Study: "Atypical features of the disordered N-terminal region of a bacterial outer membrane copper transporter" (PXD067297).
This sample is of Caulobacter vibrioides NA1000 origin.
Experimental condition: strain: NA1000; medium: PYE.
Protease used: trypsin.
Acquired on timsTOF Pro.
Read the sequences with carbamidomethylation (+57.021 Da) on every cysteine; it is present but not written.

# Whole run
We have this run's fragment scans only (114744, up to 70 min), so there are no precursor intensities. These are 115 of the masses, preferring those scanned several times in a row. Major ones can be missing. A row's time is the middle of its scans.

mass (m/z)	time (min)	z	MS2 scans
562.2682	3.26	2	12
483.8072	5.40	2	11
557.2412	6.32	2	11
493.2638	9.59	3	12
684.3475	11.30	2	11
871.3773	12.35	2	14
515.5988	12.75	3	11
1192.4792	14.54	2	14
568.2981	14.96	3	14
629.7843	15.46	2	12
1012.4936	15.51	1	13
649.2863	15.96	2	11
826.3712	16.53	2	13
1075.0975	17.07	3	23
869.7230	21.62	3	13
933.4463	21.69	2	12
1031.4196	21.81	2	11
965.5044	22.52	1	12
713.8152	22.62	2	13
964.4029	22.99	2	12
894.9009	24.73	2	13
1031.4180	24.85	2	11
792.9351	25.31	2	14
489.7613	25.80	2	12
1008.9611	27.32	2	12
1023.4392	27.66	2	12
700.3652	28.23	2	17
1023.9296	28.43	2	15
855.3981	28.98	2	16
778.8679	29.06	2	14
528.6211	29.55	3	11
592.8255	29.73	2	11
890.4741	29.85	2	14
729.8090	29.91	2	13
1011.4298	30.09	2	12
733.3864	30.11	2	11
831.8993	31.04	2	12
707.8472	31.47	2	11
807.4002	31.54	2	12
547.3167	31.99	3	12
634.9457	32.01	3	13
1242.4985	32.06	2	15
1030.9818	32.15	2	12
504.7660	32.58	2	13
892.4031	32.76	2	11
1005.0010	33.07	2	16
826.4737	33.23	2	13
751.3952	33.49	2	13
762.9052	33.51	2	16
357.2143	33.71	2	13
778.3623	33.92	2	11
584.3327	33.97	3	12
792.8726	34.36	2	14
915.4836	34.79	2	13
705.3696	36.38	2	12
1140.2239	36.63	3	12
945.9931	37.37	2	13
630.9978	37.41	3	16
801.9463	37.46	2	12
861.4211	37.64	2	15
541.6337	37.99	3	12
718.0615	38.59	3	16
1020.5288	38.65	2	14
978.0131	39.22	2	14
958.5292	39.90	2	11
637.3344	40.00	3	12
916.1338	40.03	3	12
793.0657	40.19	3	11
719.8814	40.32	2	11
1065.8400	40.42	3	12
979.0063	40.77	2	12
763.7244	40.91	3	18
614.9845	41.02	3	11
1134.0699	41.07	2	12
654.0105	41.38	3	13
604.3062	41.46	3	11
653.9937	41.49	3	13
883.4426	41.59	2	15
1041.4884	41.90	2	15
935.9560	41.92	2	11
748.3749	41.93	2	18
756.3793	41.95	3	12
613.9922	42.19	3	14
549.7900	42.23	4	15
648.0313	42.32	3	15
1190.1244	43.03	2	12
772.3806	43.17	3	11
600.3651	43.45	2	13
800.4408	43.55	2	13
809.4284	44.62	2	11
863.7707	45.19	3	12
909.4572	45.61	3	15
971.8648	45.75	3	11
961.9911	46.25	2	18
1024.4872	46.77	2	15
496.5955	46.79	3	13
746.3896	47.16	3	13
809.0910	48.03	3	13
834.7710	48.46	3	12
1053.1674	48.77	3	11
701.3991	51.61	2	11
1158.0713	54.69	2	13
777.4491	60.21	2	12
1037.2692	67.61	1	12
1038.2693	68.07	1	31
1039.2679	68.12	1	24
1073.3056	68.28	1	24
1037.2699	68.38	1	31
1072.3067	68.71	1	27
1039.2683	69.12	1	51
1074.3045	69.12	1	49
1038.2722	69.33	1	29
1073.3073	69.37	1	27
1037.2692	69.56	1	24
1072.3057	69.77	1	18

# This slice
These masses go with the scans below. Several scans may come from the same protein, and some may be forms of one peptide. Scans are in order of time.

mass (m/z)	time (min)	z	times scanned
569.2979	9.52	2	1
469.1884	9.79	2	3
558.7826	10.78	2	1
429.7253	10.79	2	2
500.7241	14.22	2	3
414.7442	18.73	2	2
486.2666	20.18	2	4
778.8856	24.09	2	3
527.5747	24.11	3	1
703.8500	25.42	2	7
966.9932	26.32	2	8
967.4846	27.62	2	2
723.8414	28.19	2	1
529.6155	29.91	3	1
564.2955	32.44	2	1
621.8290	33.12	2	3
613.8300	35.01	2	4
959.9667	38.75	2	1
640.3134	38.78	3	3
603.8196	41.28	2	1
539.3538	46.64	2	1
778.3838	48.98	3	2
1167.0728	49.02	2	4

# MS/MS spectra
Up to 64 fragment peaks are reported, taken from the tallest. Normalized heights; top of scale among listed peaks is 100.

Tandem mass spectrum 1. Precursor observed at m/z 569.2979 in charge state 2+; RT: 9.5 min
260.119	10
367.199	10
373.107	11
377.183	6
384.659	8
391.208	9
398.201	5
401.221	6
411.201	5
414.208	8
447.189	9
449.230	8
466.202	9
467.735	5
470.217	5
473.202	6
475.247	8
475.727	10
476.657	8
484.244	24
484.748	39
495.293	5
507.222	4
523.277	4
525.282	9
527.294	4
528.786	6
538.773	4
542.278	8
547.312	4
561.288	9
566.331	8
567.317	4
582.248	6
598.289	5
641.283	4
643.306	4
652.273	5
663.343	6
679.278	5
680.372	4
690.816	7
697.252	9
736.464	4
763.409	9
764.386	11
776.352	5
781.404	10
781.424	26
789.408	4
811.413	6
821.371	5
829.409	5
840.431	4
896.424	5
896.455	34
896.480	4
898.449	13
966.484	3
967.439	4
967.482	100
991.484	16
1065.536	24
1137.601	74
Fragment assignments: y9 at 967.482, y8 at 896.455, y7 at 781.424, y9^2+ at 484.244, b10 at 991.484, y7-NH3 at 764.386, y3 at 367.199, y9-NH3^2+ at 475.727, y7-H2O at 763.409, y7^2+ at 391.208, y9-H2O^2+ at 475.247, y5 at 566.331, y6-NH3 at 663.343, y4 at 495.293, y6 at 680.372, b7 at 643.306
Putative peptide: AVADTNAKGYK (confidence 0.99)
Protein: Conserved hypothetical membrane protein (CCNA_01724, A0A0H3C8N5)

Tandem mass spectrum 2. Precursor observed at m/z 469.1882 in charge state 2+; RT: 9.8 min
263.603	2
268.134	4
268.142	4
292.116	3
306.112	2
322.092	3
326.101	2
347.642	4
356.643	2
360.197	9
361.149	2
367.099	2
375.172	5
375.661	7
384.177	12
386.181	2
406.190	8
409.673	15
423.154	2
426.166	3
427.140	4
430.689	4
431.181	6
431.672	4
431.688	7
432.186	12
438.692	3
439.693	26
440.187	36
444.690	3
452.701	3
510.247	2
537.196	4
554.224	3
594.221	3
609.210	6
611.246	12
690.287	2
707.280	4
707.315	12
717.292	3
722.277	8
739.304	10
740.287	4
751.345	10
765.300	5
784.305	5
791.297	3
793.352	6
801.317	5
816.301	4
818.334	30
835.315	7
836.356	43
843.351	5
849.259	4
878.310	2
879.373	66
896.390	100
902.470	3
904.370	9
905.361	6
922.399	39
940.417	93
Fragment assignments: no assignments
Putative peptide: unidentified

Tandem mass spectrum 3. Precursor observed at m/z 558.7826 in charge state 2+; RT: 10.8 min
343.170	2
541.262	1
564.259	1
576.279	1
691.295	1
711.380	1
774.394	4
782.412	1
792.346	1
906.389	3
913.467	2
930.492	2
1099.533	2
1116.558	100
Fragment assignments: p at 1116.558, y7 at 774.394, b3 at 343.170, y8-NH3 at 913.467, y8 at 930.492, b7 at 711.380, b8 at 782.412, y5 at 564.259
Putative peptide: GERPLASACR (confidence 0.90)
Protein: RHH DNA-binding protein (CCNA_01597, A0A0H3C8C6)

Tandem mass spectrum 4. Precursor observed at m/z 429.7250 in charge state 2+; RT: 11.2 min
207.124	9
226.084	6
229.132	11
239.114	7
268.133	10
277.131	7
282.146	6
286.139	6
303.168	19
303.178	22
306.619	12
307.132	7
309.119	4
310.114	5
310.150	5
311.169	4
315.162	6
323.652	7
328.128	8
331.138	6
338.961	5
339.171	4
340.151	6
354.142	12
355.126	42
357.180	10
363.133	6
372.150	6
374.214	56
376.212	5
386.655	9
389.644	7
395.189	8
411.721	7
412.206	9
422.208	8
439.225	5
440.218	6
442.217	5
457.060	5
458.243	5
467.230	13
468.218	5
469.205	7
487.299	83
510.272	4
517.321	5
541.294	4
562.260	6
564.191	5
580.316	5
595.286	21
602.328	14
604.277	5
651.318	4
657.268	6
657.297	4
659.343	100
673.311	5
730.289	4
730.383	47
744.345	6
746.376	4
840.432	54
Fragment assignments: y7 at 659.343, y5 at 487.299, y4 at 374.214, y8 at 730.383, b4-NH3 at 355.126, y3 at 303.178, b7-H2O at 595.286, y6 at 602.328, b4-H2O at 354.142, a3 at 229.132, y8-NH3^2+ at 357.180, b3-H2O at 239.114, internal GDL at 286.139, b4 at 372.150
Putative peptide: QAGDLAGAR (confidence 0.99)
Protein: Conserved hypothetical membrane protein (CCNA_01724, A0A0H3C8N5)

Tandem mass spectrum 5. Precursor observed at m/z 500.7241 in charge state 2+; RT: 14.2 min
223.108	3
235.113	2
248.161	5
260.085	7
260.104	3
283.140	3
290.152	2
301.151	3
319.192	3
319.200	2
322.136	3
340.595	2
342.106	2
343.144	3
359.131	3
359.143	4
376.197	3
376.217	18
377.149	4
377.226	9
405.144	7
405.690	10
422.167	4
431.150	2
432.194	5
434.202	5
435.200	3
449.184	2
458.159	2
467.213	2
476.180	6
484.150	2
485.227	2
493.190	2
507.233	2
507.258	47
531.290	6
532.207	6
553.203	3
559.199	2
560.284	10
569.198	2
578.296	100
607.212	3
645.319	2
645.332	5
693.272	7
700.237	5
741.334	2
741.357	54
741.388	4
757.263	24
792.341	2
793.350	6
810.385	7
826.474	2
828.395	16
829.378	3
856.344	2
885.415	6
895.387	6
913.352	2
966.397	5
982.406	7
Fragment assignments: y6 at 578.296, y7 at 741.357, y5 at 507.258, y4 at 376.217, y8 at 828.395, y6-H2O at 560.284, y8-H2O^2+ at 405.690, b4-H2O at 405.144, y8-H2O at 810.385, b3 at 260.085, y9 at 885.415, b5-H2O at 476.180, y9-H2O^2+ at 434.202, y2 at 248.161, internal AMG at 260.104, b6-H2O at 607.212, y3 at 319.200
Putative peptide: DGSYAMGATK (confidence 0.99)
Protein: Phosphate transport system permease protein (pstC, A0A0H3C383)
Probably mixed in: SGVGMM(ox)DCK, 2+, precursor 500.70. Ions: b4 at 301.151, y3 at 422.167, b5 at 432.194, y6 at 757.263, y8 at 913.352

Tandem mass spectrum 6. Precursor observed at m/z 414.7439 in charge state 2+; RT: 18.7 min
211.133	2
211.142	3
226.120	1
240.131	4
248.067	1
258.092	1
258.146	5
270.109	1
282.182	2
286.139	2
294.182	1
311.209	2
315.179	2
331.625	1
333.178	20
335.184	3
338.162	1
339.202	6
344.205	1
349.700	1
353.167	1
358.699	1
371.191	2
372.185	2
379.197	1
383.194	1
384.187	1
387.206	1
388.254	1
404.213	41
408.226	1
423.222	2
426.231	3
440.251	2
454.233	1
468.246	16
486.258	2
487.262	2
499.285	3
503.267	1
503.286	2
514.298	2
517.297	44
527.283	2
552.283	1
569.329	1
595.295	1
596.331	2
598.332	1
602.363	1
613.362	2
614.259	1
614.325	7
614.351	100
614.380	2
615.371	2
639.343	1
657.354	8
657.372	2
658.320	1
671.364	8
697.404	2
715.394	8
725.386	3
Fragment assignments: y6 at 614.351, y5 at 517.297, y4 at 404.213, y3 at 333.178, internal PLAGE at 468.246, y7 at 715.394, internal PLAG at 339.202, y2-H2O at 258.146, y5-H2O at 499.285, internal PL at 211.142, internal PLA at 282.182, internal LAGE at 371.191, b3-H2O at 294.182
Putative peptide: LTPLAGEK (confidence 0.99)
Protein: Conserved hypothetical membrane protein (CCNA_01724, A0A0H3C8N5)

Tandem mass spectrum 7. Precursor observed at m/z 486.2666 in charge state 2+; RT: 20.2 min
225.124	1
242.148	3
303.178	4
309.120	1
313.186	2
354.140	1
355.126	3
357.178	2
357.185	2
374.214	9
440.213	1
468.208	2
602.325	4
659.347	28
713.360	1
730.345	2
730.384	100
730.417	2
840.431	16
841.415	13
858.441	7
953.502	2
Compared with scan 4, the neutral mass is about 113.08 Da heavier. Shared peaks include that scan's y3, y4, y6, y7 and y8.
Fragment assignments: y8 at 730.384, y7 at 659.347, y9-H2O at 840.431, y9-NH3 at 841.415, y4 at 374.214, y9 at 858.441, y6 at 602.325, y3 at 303.178, b2 at 242.148, b3 at 313.186, y4-NH3 at 357.185, b5-NH3 at 468.208, internal AGDL at 357.178, b2-NH3 at 225.124, y8-NH3 at 713.360
Putative peptide: LQAGDLAGAR (confidence 0.99)
Protein: Conserved hypothetical membrane protein (CCNA_01724, A0A0H3C8N5)

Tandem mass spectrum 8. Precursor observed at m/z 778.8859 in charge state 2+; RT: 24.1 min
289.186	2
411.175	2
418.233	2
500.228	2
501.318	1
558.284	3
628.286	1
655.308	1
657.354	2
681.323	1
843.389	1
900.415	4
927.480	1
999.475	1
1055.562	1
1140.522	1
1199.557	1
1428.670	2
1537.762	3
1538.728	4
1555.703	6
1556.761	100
Fragment assignments: p at 1556.761, y8 at 900.415, b5 at 558.284, b6 at 657.354, y4 at 418.233, y3 at 289.186, y13 at 1428.670, y9 at 999.475, y12-H2O^2+ at 655.308, y11 at 1199.557, y7 at 843.389
Putative peptide: KTQEAVGYFDEAAK (confidence 0.90)
Protein: Conserved hypothetical membrane protein (CCNA_01724, A0A0H3C8N5)

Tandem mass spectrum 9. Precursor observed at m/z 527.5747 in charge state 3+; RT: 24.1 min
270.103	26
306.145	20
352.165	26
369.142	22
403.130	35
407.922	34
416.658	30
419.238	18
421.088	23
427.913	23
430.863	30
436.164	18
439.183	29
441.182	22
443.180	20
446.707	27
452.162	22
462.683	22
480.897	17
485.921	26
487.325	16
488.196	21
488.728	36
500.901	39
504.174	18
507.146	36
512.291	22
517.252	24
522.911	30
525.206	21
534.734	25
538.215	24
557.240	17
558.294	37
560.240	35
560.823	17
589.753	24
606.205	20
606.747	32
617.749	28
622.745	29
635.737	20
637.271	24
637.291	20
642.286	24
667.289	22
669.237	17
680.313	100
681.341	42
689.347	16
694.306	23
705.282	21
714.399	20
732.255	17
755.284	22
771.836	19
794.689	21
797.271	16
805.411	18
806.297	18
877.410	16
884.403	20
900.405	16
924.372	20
Fragment assignments: no assignments
Putative peptide: no confident match

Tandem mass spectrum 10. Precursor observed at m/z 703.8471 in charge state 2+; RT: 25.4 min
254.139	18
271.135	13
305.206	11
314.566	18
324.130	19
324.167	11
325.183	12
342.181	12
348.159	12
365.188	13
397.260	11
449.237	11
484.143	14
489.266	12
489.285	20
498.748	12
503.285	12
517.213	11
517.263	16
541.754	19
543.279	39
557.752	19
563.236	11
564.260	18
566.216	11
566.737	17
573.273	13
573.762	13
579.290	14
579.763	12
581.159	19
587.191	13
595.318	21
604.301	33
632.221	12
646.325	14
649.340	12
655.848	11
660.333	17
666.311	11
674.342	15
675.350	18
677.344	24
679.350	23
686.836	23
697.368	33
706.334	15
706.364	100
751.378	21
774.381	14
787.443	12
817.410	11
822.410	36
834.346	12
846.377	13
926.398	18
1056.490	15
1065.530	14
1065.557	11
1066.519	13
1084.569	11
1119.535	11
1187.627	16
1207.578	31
Fragment assignments: y12^2+ at 604.301, y12 at 1207.578, y7 at 677.344, y6 at 564.260, y7-NH3 at 660.333, y10 at 1065.530, b3 at 271.135, b4 at 342.181, y11-NH3 at 1119.535, b4-H2O at 324.167, y5 at 449.237
Putative peptide: AQAAM(ox)QLIDSGSAK (confidence 0.90)
Protein: Conserved hypothetical membrane protein (CCNA_01724, A0A0H3C8N5)

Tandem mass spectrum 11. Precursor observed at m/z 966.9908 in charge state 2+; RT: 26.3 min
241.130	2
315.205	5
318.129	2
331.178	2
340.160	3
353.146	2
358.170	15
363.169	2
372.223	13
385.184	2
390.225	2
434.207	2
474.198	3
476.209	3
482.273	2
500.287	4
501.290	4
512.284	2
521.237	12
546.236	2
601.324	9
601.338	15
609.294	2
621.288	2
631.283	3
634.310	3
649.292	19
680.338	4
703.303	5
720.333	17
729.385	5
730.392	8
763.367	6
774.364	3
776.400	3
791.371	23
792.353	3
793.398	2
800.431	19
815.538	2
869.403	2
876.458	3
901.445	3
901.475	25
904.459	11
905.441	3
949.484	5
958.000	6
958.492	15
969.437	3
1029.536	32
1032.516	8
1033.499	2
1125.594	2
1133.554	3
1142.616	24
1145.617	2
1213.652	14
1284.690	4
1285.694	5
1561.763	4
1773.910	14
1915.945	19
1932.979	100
Fragment assignments: p at 1932.979, y10 at 1029.536, y9 at 901.475, y11 at 1142.616, b8 at 791.371, b6 at 649.292, y8 at 800.431, b7 at 720.333, b4 at 358.170, p-NH3^2+ at 958.492, y12 at 1213.652, y4 at 372.223, b5 at 521.237, b9 at 904.459, y6 at 601.324, b10 at 1032.516, p-H2O^2+ at 958.000, b7-NH3 at 703.303, y13 isotope at 1285.694, y3 at 315.205, y7 at 729.385, y13 at 1284.690, b15 at 1561.763, y5 at 500.287, b11 at 1133.554, a9 at 876.458, b4-H2O at 340.160, b6-H2O at 631.283, internal QAY at 363.169, internal AYQA at 434.207, y11-NH3 at 1125.594
Putative peptide: ASQAYQAALQTAQTQGPAK (confidence 0.99)
Protein: Conserved hypothetical membrane protein (CCNA_01724, A0A0H3C8N5)

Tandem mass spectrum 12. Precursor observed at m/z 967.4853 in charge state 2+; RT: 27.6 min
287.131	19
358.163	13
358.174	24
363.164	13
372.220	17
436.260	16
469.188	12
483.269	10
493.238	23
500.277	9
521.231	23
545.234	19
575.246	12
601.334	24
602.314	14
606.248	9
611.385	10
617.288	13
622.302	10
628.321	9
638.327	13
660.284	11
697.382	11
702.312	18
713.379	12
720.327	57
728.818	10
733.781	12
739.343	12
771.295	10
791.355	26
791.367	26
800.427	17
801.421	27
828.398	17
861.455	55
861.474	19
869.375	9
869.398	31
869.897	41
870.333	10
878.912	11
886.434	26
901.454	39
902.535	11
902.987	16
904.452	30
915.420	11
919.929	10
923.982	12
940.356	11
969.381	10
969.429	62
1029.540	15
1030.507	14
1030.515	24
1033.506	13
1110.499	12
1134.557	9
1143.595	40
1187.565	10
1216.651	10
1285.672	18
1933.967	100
Against scan 11, the neutral mass is about 0.99 Da heavier. Shared peaks include scan 11's b5, b7, b8, b9, y4, y5, y6 and y8. Moved by the same mass: scan 11's b10 to 1033.506, b11 to 1134.557, y10 to 1030.515, y11 to 1143.595, y13 to 1285.672.
Fragment assignments: p at 1933.967, b7 at 720.327, y11 at 1143.595, b9 at 904.452, b9-H2O at 886.434, b8 at 791.367, b4 at 358.174, y6 at 601.334, y10 at 1030.515, a5 at 493.238, b5 at 521.231, b3 at 287.131, b7-H2O at 702.312, y13 at 1285.672, y4 at 372.220, y8 at 800.427, internal QAY at 363.164, b10 at 1033.506, b12-H2O at 1187.565, y5 at 500.277, b11 at 1134.557
Putative peptide: ASQAYQAALQ(deam)TAQTQGPAK (confidence 0.98)
Protein: Conserved hypothetical membrane protein (CCNA_01724, A0A0H3C8N5)

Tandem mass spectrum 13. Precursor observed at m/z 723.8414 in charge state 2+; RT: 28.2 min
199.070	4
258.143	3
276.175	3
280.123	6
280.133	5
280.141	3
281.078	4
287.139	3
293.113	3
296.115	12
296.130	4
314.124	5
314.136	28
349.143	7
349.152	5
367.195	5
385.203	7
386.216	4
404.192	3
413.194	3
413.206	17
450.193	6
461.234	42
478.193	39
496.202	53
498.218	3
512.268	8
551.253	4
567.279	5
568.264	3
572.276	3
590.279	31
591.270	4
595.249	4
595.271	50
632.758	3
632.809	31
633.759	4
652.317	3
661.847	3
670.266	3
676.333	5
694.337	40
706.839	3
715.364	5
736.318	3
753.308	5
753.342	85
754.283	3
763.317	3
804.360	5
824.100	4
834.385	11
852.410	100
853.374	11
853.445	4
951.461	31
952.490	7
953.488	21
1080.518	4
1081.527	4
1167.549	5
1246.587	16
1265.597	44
Fragment assignments: y7 at 852.410, y6 at 753.342, b5 at 496.202, b6 at 595.271, y4 at 461.234, b7 at 694.337, b5-H2O at 478.193, y11^2+ at 632.809, y8 at 951.461, y5 at 590.279, internal PSE at 314.136, y11-H2O at 1246.587, y7-H2O at 834.385, internal PSEVV at 512.268, y10 at 1167.549, b4-H2O at 349.152, b3 at 280.133, a6 at 567.279, b7-H2O at 676.333, y9 at 1080.518, y9 isotope at 1081.527, y5-H2O at 572.276, y2-NH3 at 258.143, internal YE at 293.113, y6-NH3 at 736.318
Putative peptide: (pyro)-QAPSEVVYEGEQK (confidence 0.99)
Protein: Phosphate transport system permease protein (pstC, A0A0H3C383)

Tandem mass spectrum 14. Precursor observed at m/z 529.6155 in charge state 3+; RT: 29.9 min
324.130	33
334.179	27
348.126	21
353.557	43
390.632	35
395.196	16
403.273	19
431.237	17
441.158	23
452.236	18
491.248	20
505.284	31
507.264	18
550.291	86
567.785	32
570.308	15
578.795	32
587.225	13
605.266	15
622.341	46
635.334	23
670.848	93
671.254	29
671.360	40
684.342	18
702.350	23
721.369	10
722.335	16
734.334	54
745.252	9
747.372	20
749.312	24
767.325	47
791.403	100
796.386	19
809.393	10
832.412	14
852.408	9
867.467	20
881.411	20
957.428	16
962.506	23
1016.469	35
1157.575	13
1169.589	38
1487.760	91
Fragment assignments: y8 at 791.403, y13^2+ at 670.848, y14 at 1487.760, y11^2+ at 578.795, y12^2+ at 635.334, y7-H2O at 702.350, y5 at 491.248, b8 at 867.467
Putative peptide: VFALEHVAQTTASGR (confidence 0.99)
Protein: RHH DNA-binding protein (CCNA_01597, A0A0H3C8C6)

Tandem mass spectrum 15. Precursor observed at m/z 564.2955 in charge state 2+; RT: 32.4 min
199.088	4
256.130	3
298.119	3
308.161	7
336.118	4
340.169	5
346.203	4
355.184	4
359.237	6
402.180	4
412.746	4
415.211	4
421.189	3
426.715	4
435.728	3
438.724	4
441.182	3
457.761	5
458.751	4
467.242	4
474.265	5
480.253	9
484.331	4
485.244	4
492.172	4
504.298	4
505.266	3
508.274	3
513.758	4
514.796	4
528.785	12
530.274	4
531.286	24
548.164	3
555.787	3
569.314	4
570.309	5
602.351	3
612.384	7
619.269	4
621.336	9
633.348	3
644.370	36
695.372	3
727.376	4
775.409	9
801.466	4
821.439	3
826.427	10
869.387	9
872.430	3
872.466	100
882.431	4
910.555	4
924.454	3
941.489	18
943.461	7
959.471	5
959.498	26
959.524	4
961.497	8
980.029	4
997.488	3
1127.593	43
Fragment assignments: y8 at 872.466, y6 at 644.370, y9 at 959.498, y5 at 531.286, y9-H2O at 941.489, y10^2+ at 528.785, y7 at 775.409, y9^2+ at 480.253, y3 at 359.237, y4 at 474.265, b9 at 882.431, b3 at 256.130, p-NH3^2+ at 555.787
Putative peptide: APSPMIGDLAR (confidence 0.99)
Protein: Conserved hypothetical membrane protein (CCNA_01724, A0A0H3C8N5)

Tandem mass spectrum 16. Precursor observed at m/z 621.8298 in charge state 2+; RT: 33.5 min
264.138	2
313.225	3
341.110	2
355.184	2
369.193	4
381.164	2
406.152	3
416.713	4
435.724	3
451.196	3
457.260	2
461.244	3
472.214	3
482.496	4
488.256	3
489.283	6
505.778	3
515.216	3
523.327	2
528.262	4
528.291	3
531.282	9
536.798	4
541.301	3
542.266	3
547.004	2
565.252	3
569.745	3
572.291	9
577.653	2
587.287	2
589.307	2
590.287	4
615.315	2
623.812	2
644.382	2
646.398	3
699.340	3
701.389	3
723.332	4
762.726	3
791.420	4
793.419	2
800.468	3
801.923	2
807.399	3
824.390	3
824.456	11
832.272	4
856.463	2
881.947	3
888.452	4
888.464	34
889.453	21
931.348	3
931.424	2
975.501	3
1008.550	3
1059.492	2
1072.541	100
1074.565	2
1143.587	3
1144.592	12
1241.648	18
Fragment assignments: y10 at 1072.541, y8 at 888.464, y11^2+ at 572.291, y5 at 531.282, y7 at 791.420, y10-NH3^2+ at 528.262, y11 at 1143.587, y10-CH4SO at 1008.550, y8-H2O^2+ at 435.724, y9 at 975.501, internal PSPM(ox)I at 542.266, y9^2+ at 488.256, y6 at 644.382
Putative peptide: VAPSPM(ox)IGDLAR (confidence 0.99)
Protein: Conserved hypothetical membrane protein (CCNA_01724, A0A0H3C8N5)

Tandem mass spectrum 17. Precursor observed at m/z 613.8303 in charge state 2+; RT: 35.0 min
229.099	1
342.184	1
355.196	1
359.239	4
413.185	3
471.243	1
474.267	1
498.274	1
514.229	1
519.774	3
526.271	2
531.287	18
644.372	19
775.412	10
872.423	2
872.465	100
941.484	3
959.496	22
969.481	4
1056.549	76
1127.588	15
Against scan 16, this peptide measures about 16.00 Da lighter. The peaks in common include scan 16's y5 and y6. Moved by the same mass: that scan's y7 to 775.412, y8 to 872.465, y9 to 959.496, y10 to 1056.549, y11 to 1127.588.
Fragment assignments: y8 at 872.465, y10 at 1056.549, y9 at 959.496, y6 at 644.372, y5 at 531.287, y11 at 1127.588, y7 at 775.412, y3 at 359.239, y9-H2O at 941.484, internal PSPM at 413.185, y10-H2O^2+ at 519.774, internal PSPMI at 526.271, y4 at 474.267, internal PM at 229.099, y9-H2O^2+ at 471.243, b4 at 355.196, internal PMI at 342.184, internal PMIGD at 514.229
Putative peptide: VAPSPMIGDLAR (confidence 0.99)
Protein: Conserved hypothetical membrane protein (CCNA_01724, A0A0H3C8N5)

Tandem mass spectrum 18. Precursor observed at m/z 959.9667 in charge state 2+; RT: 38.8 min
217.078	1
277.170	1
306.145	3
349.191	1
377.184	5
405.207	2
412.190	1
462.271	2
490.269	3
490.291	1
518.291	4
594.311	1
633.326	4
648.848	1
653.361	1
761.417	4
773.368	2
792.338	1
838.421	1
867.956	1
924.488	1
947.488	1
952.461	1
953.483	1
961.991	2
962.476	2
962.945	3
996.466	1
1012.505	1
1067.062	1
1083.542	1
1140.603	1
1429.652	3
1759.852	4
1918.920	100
Fragment assignments: p at 1918.920, b4 at 377.184, y4 at 518.291, y6 at 761.417, y5 at 633.326, b3 at 306.145, b5 at 490.269, y12 at 1429.652, y3 at 405.207, a5 at 462.271, y7 at 924.488, a4 at 349.191
Putative peptide: SAFALMDTASYKDIETR (confidence 0.99)
Protein: Conserved hypothetical membrane protein (CCNA_01724, A0A0H3C8N5)

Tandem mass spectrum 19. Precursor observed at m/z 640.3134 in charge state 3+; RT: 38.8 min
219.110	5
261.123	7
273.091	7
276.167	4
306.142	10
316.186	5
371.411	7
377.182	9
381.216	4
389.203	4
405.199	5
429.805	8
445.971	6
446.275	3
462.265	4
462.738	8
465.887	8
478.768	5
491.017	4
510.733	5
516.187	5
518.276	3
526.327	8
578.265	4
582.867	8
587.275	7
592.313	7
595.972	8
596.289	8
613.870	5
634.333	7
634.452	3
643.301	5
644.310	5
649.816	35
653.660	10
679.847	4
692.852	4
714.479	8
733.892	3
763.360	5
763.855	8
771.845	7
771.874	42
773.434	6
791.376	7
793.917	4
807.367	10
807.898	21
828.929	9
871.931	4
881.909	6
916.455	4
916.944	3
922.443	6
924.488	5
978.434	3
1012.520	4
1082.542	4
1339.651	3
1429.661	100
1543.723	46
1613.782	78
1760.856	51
The same neutral mass as scan 18, at another charge and at about the same time. The peaks in common include scan 18's b3, b4, y7 and y12.
Fragment assignments: y12 at 1429.661, y14 at 1613.782, y15 at 1760.856, y13^2+ at 771.874, y11^2+ at 649.816, b3 at 306.142, b4 at 377.182, y7^2+ at 462.738, y10^2+ at 592.313, y13-NH3^2+ at 763.360, y7 at 924.488, y15-H2O^2+ at 871.931, y2 at 276.167, y16^2+ at 916.455, y6^2+ at 381.216, y9 at 1082.542
Putative peptide: SAFALMDTASYKDIETR (confidence 0.99)
Protein: Conserved hypothetical membrane protein (CCNA_01724, A0A0H3C8N5)

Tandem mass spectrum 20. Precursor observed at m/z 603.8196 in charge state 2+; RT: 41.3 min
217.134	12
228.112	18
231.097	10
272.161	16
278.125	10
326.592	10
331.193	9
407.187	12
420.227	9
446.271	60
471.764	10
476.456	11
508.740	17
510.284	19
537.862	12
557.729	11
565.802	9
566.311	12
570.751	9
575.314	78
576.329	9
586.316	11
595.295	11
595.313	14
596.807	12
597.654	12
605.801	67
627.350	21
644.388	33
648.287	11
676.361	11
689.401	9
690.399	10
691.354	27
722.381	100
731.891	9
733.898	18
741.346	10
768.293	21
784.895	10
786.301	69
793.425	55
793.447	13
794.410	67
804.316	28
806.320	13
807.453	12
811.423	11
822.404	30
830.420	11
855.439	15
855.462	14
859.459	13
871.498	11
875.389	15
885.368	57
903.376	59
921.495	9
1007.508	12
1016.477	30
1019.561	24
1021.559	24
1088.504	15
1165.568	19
Fragment assignments: y7 at 822.404, y6 at 691.354, b3 at 272.161, b9-CH4SO at 855.439, p-NH3^2+ at 595.313
Putative peptide: SLALMQM(ox)GAIR (confidence 0.90)
Protein: Conserved hypothetical membrane protein (CCNA_01724, A0A0H3C8N5)
Probably mixed in: YHDVDSSVLAFEIASR, 3+, precursor 603.63. Ions: y4 at 446.271, y5 at 575.314, y6 at 722.381, y7 at 793.425, b7 at 804.316

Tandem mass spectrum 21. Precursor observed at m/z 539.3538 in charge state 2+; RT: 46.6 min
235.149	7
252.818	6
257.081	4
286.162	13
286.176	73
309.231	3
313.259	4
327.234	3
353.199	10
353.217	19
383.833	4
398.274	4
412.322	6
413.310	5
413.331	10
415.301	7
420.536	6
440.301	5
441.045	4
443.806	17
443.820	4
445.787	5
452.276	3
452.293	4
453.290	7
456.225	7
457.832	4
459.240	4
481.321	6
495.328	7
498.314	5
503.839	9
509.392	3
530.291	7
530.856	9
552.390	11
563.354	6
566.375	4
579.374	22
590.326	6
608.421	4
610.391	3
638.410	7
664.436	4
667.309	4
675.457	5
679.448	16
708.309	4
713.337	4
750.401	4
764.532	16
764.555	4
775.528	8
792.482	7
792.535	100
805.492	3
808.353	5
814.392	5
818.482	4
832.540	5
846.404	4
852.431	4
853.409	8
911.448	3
Fragment assignments: b8 at 792.535, y3 at 286.176, internal LPAA at 353.217, b7 at 679.448, b6 at 608.421, b3-H2O at 309.231, b3 at 327.234
Putative peptide: KVVLPAALPGI (confidence 0.25)
Protein: Phosphate transport system permease protein (pstC, A0A0H3C383), if the peptide is right

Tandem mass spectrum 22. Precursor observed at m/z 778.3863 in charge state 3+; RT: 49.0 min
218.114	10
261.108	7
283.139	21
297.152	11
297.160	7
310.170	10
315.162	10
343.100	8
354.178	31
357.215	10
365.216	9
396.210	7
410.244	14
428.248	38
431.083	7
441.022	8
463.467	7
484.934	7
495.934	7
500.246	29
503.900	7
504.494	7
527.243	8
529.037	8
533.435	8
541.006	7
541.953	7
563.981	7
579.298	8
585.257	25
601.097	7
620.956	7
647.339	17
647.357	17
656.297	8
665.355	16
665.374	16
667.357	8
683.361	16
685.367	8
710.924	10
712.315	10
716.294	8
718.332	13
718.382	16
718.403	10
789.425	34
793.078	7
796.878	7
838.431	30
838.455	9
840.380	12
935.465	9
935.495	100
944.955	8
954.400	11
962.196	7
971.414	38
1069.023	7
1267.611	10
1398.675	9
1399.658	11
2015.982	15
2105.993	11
Fragment assignments: y10 at 935.495, b5 at 428.248, internal APNA at 354.178, y9 at 838.431, y5 at 500.246, internal APN at 283.139, b8 at 683.361, b8-H2O at 665.355, b5-H2O at 410.244, b4-H2O at 297.152, b4 at 315.162, y2 at 218.114, b13 at 1267.611, internal PPAV at 365.216, b14 at 1398.675, internal PPMMQM at 716.294
Putative peptide: AAATLPSAPPMMQMPPAVAPNAAQ (confidence 0.90)
Protein: Conserved hypothetical membrane protein (CCNA_01724, A0A0H3C8N5)

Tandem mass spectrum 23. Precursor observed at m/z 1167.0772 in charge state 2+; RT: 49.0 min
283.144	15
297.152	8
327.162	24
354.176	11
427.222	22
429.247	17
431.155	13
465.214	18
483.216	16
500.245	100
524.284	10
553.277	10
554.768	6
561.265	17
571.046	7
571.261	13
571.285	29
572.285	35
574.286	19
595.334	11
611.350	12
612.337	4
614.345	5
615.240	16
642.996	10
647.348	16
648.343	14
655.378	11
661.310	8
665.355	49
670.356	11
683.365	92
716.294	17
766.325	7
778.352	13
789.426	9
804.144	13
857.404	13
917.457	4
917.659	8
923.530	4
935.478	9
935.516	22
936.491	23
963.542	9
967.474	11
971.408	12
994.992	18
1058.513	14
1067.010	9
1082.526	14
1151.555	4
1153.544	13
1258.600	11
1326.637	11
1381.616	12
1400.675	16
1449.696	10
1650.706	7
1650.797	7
The same neutral mass as scan 22, in a different charge state and at about the same time. Shared peaks include scan 22's b8, y5 and y10.
Fragment assignments: y5 at 500.245, b8 at 683.365, b8-H2O at 665.355, y6 at 571.285, internal PPMMQM at 716.294, y5-NH3 at 483.216, b14-NH3 at 1381.616, a8 at 655.378, y7 at 670.356, internal APNA at 354.176, y10 at 935.478, b4-H2O at 297.152, y16 at 1650.797, b7 at 612.337
Putative peptide: AAATLPSAPPMMQMPPAVAPNAAQ (confidence 0.90)
Protein: Conserved hypothetical membrane protein (CCNA_01724, A0A0H3C8N5)

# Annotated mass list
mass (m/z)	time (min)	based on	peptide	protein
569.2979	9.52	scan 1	AVADTNAKGYK	Conserved hypothetical membrane protein (A0A0H3C8N5)
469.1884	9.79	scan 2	unknown	-
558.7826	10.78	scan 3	GERPLASACR	RHH DNA-binding protein (A0A0H3C8C6)
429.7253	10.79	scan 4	QAGDLAGAR	Conserved hypothetical membrane protein (A0A0H3C8N5)
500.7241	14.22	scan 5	DGSYAMGATK	pstC
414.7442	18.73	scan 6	LTPLAGEK	Conserved hypothetical membrane protein (A0A0H3C8N5)
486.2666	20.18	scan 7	LQAGDLAGAR	Conserved hypothetical membrane protein (A0A0H3C8N5)
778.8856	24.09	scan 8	KTQEAVGYFDEAAK	Conserved hypothetical membrane protein (A0A0H3C8N5)
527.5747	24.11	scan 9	unknown	-
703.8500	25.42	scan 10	AQAAM(ox)QLIDSGSAK	Conserved hypothetical membrane protein (A0A0H3C8N5)
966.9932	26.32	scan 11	ASQAYQAALQTAQTQGPAK	Conserved hypothetical membrane protein (A0A0H3C8N5)
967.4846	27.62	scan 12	ASQAYQAALQ(deam)TAQTQGPAK	Conserved hypothetical membrane protein (A0A0H3C8N5)
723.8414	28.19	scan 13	(pyro)-QAPSEVVYEGEQK	pstC
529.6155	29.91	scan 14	VFALEHVAQTTASGR	RHH DNA-binding protein (A0A0H3C8C6)
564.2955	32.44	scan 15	APSPMIGDLAR	Conserved hypothetical membrane protein (A0A0H3C8N5)
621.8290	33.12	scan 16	VAPSPM(ox)IGDLAR	Conserved hypothetical membrane protein (A0A0H3C8N5)
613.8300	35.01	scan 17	VAPSPMIGDLAR	Conserved hypothetical membrane protein (A0A0H3C8N5)
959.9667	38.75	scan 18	SAFALMDTASYKDIETR	Conserved hypothetical membrane protein (A0A0H3C8N5)
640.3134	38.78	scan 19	SAFALMDTASYKDIETR	Conserved hypothetical membrane protein (A0A0H3C8N5)
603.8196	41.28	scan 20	SLALMQM(ox)GAIR	Conserved hypothetical membrane protein (A0A0H3C8N5)
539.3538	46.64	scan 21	KVVLPAALPGI (only a guess)	pstC, if the peptide is right
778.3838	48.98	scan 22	AAATLPSAPPMMQMPPAVAPNAAQ	Conserved hypothetical membrane protein (A0A0H3C8N5)
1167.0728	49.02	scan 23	AAATLPSAPPMMQMPPAVAPNAAQ	Conserved hypothetical membrane protein (A0A0H3C8N5)

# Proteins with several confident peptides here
- Scans 1, 4, 6, 7, 8, 10, 11, 12, 15, 16, 17, 18, 19, 20, 22 and 23: 12 peptides of Conserved hypothetical membrane protein (CCNA_01724, A0A0H3C8N5). These scans cover residues 56-74, 81-102, 107-132, 135-159, 175-184, 206-219 and 227-250 of its 250 residues.
- Scans 3 and 14: 2 peptides of RHH DNA-binding protein (CCNA_01597, A0A0H3C8C6). These scans cover residues 51-75 of its 81 residues.
- Scans 5 and 13: 2 peptides of Phosphate transport system permease protein (pstC, A0A0H3C383). These scans cover residues 104-116 and 361-370 of its 477 residues. Scan 21 may belong here too.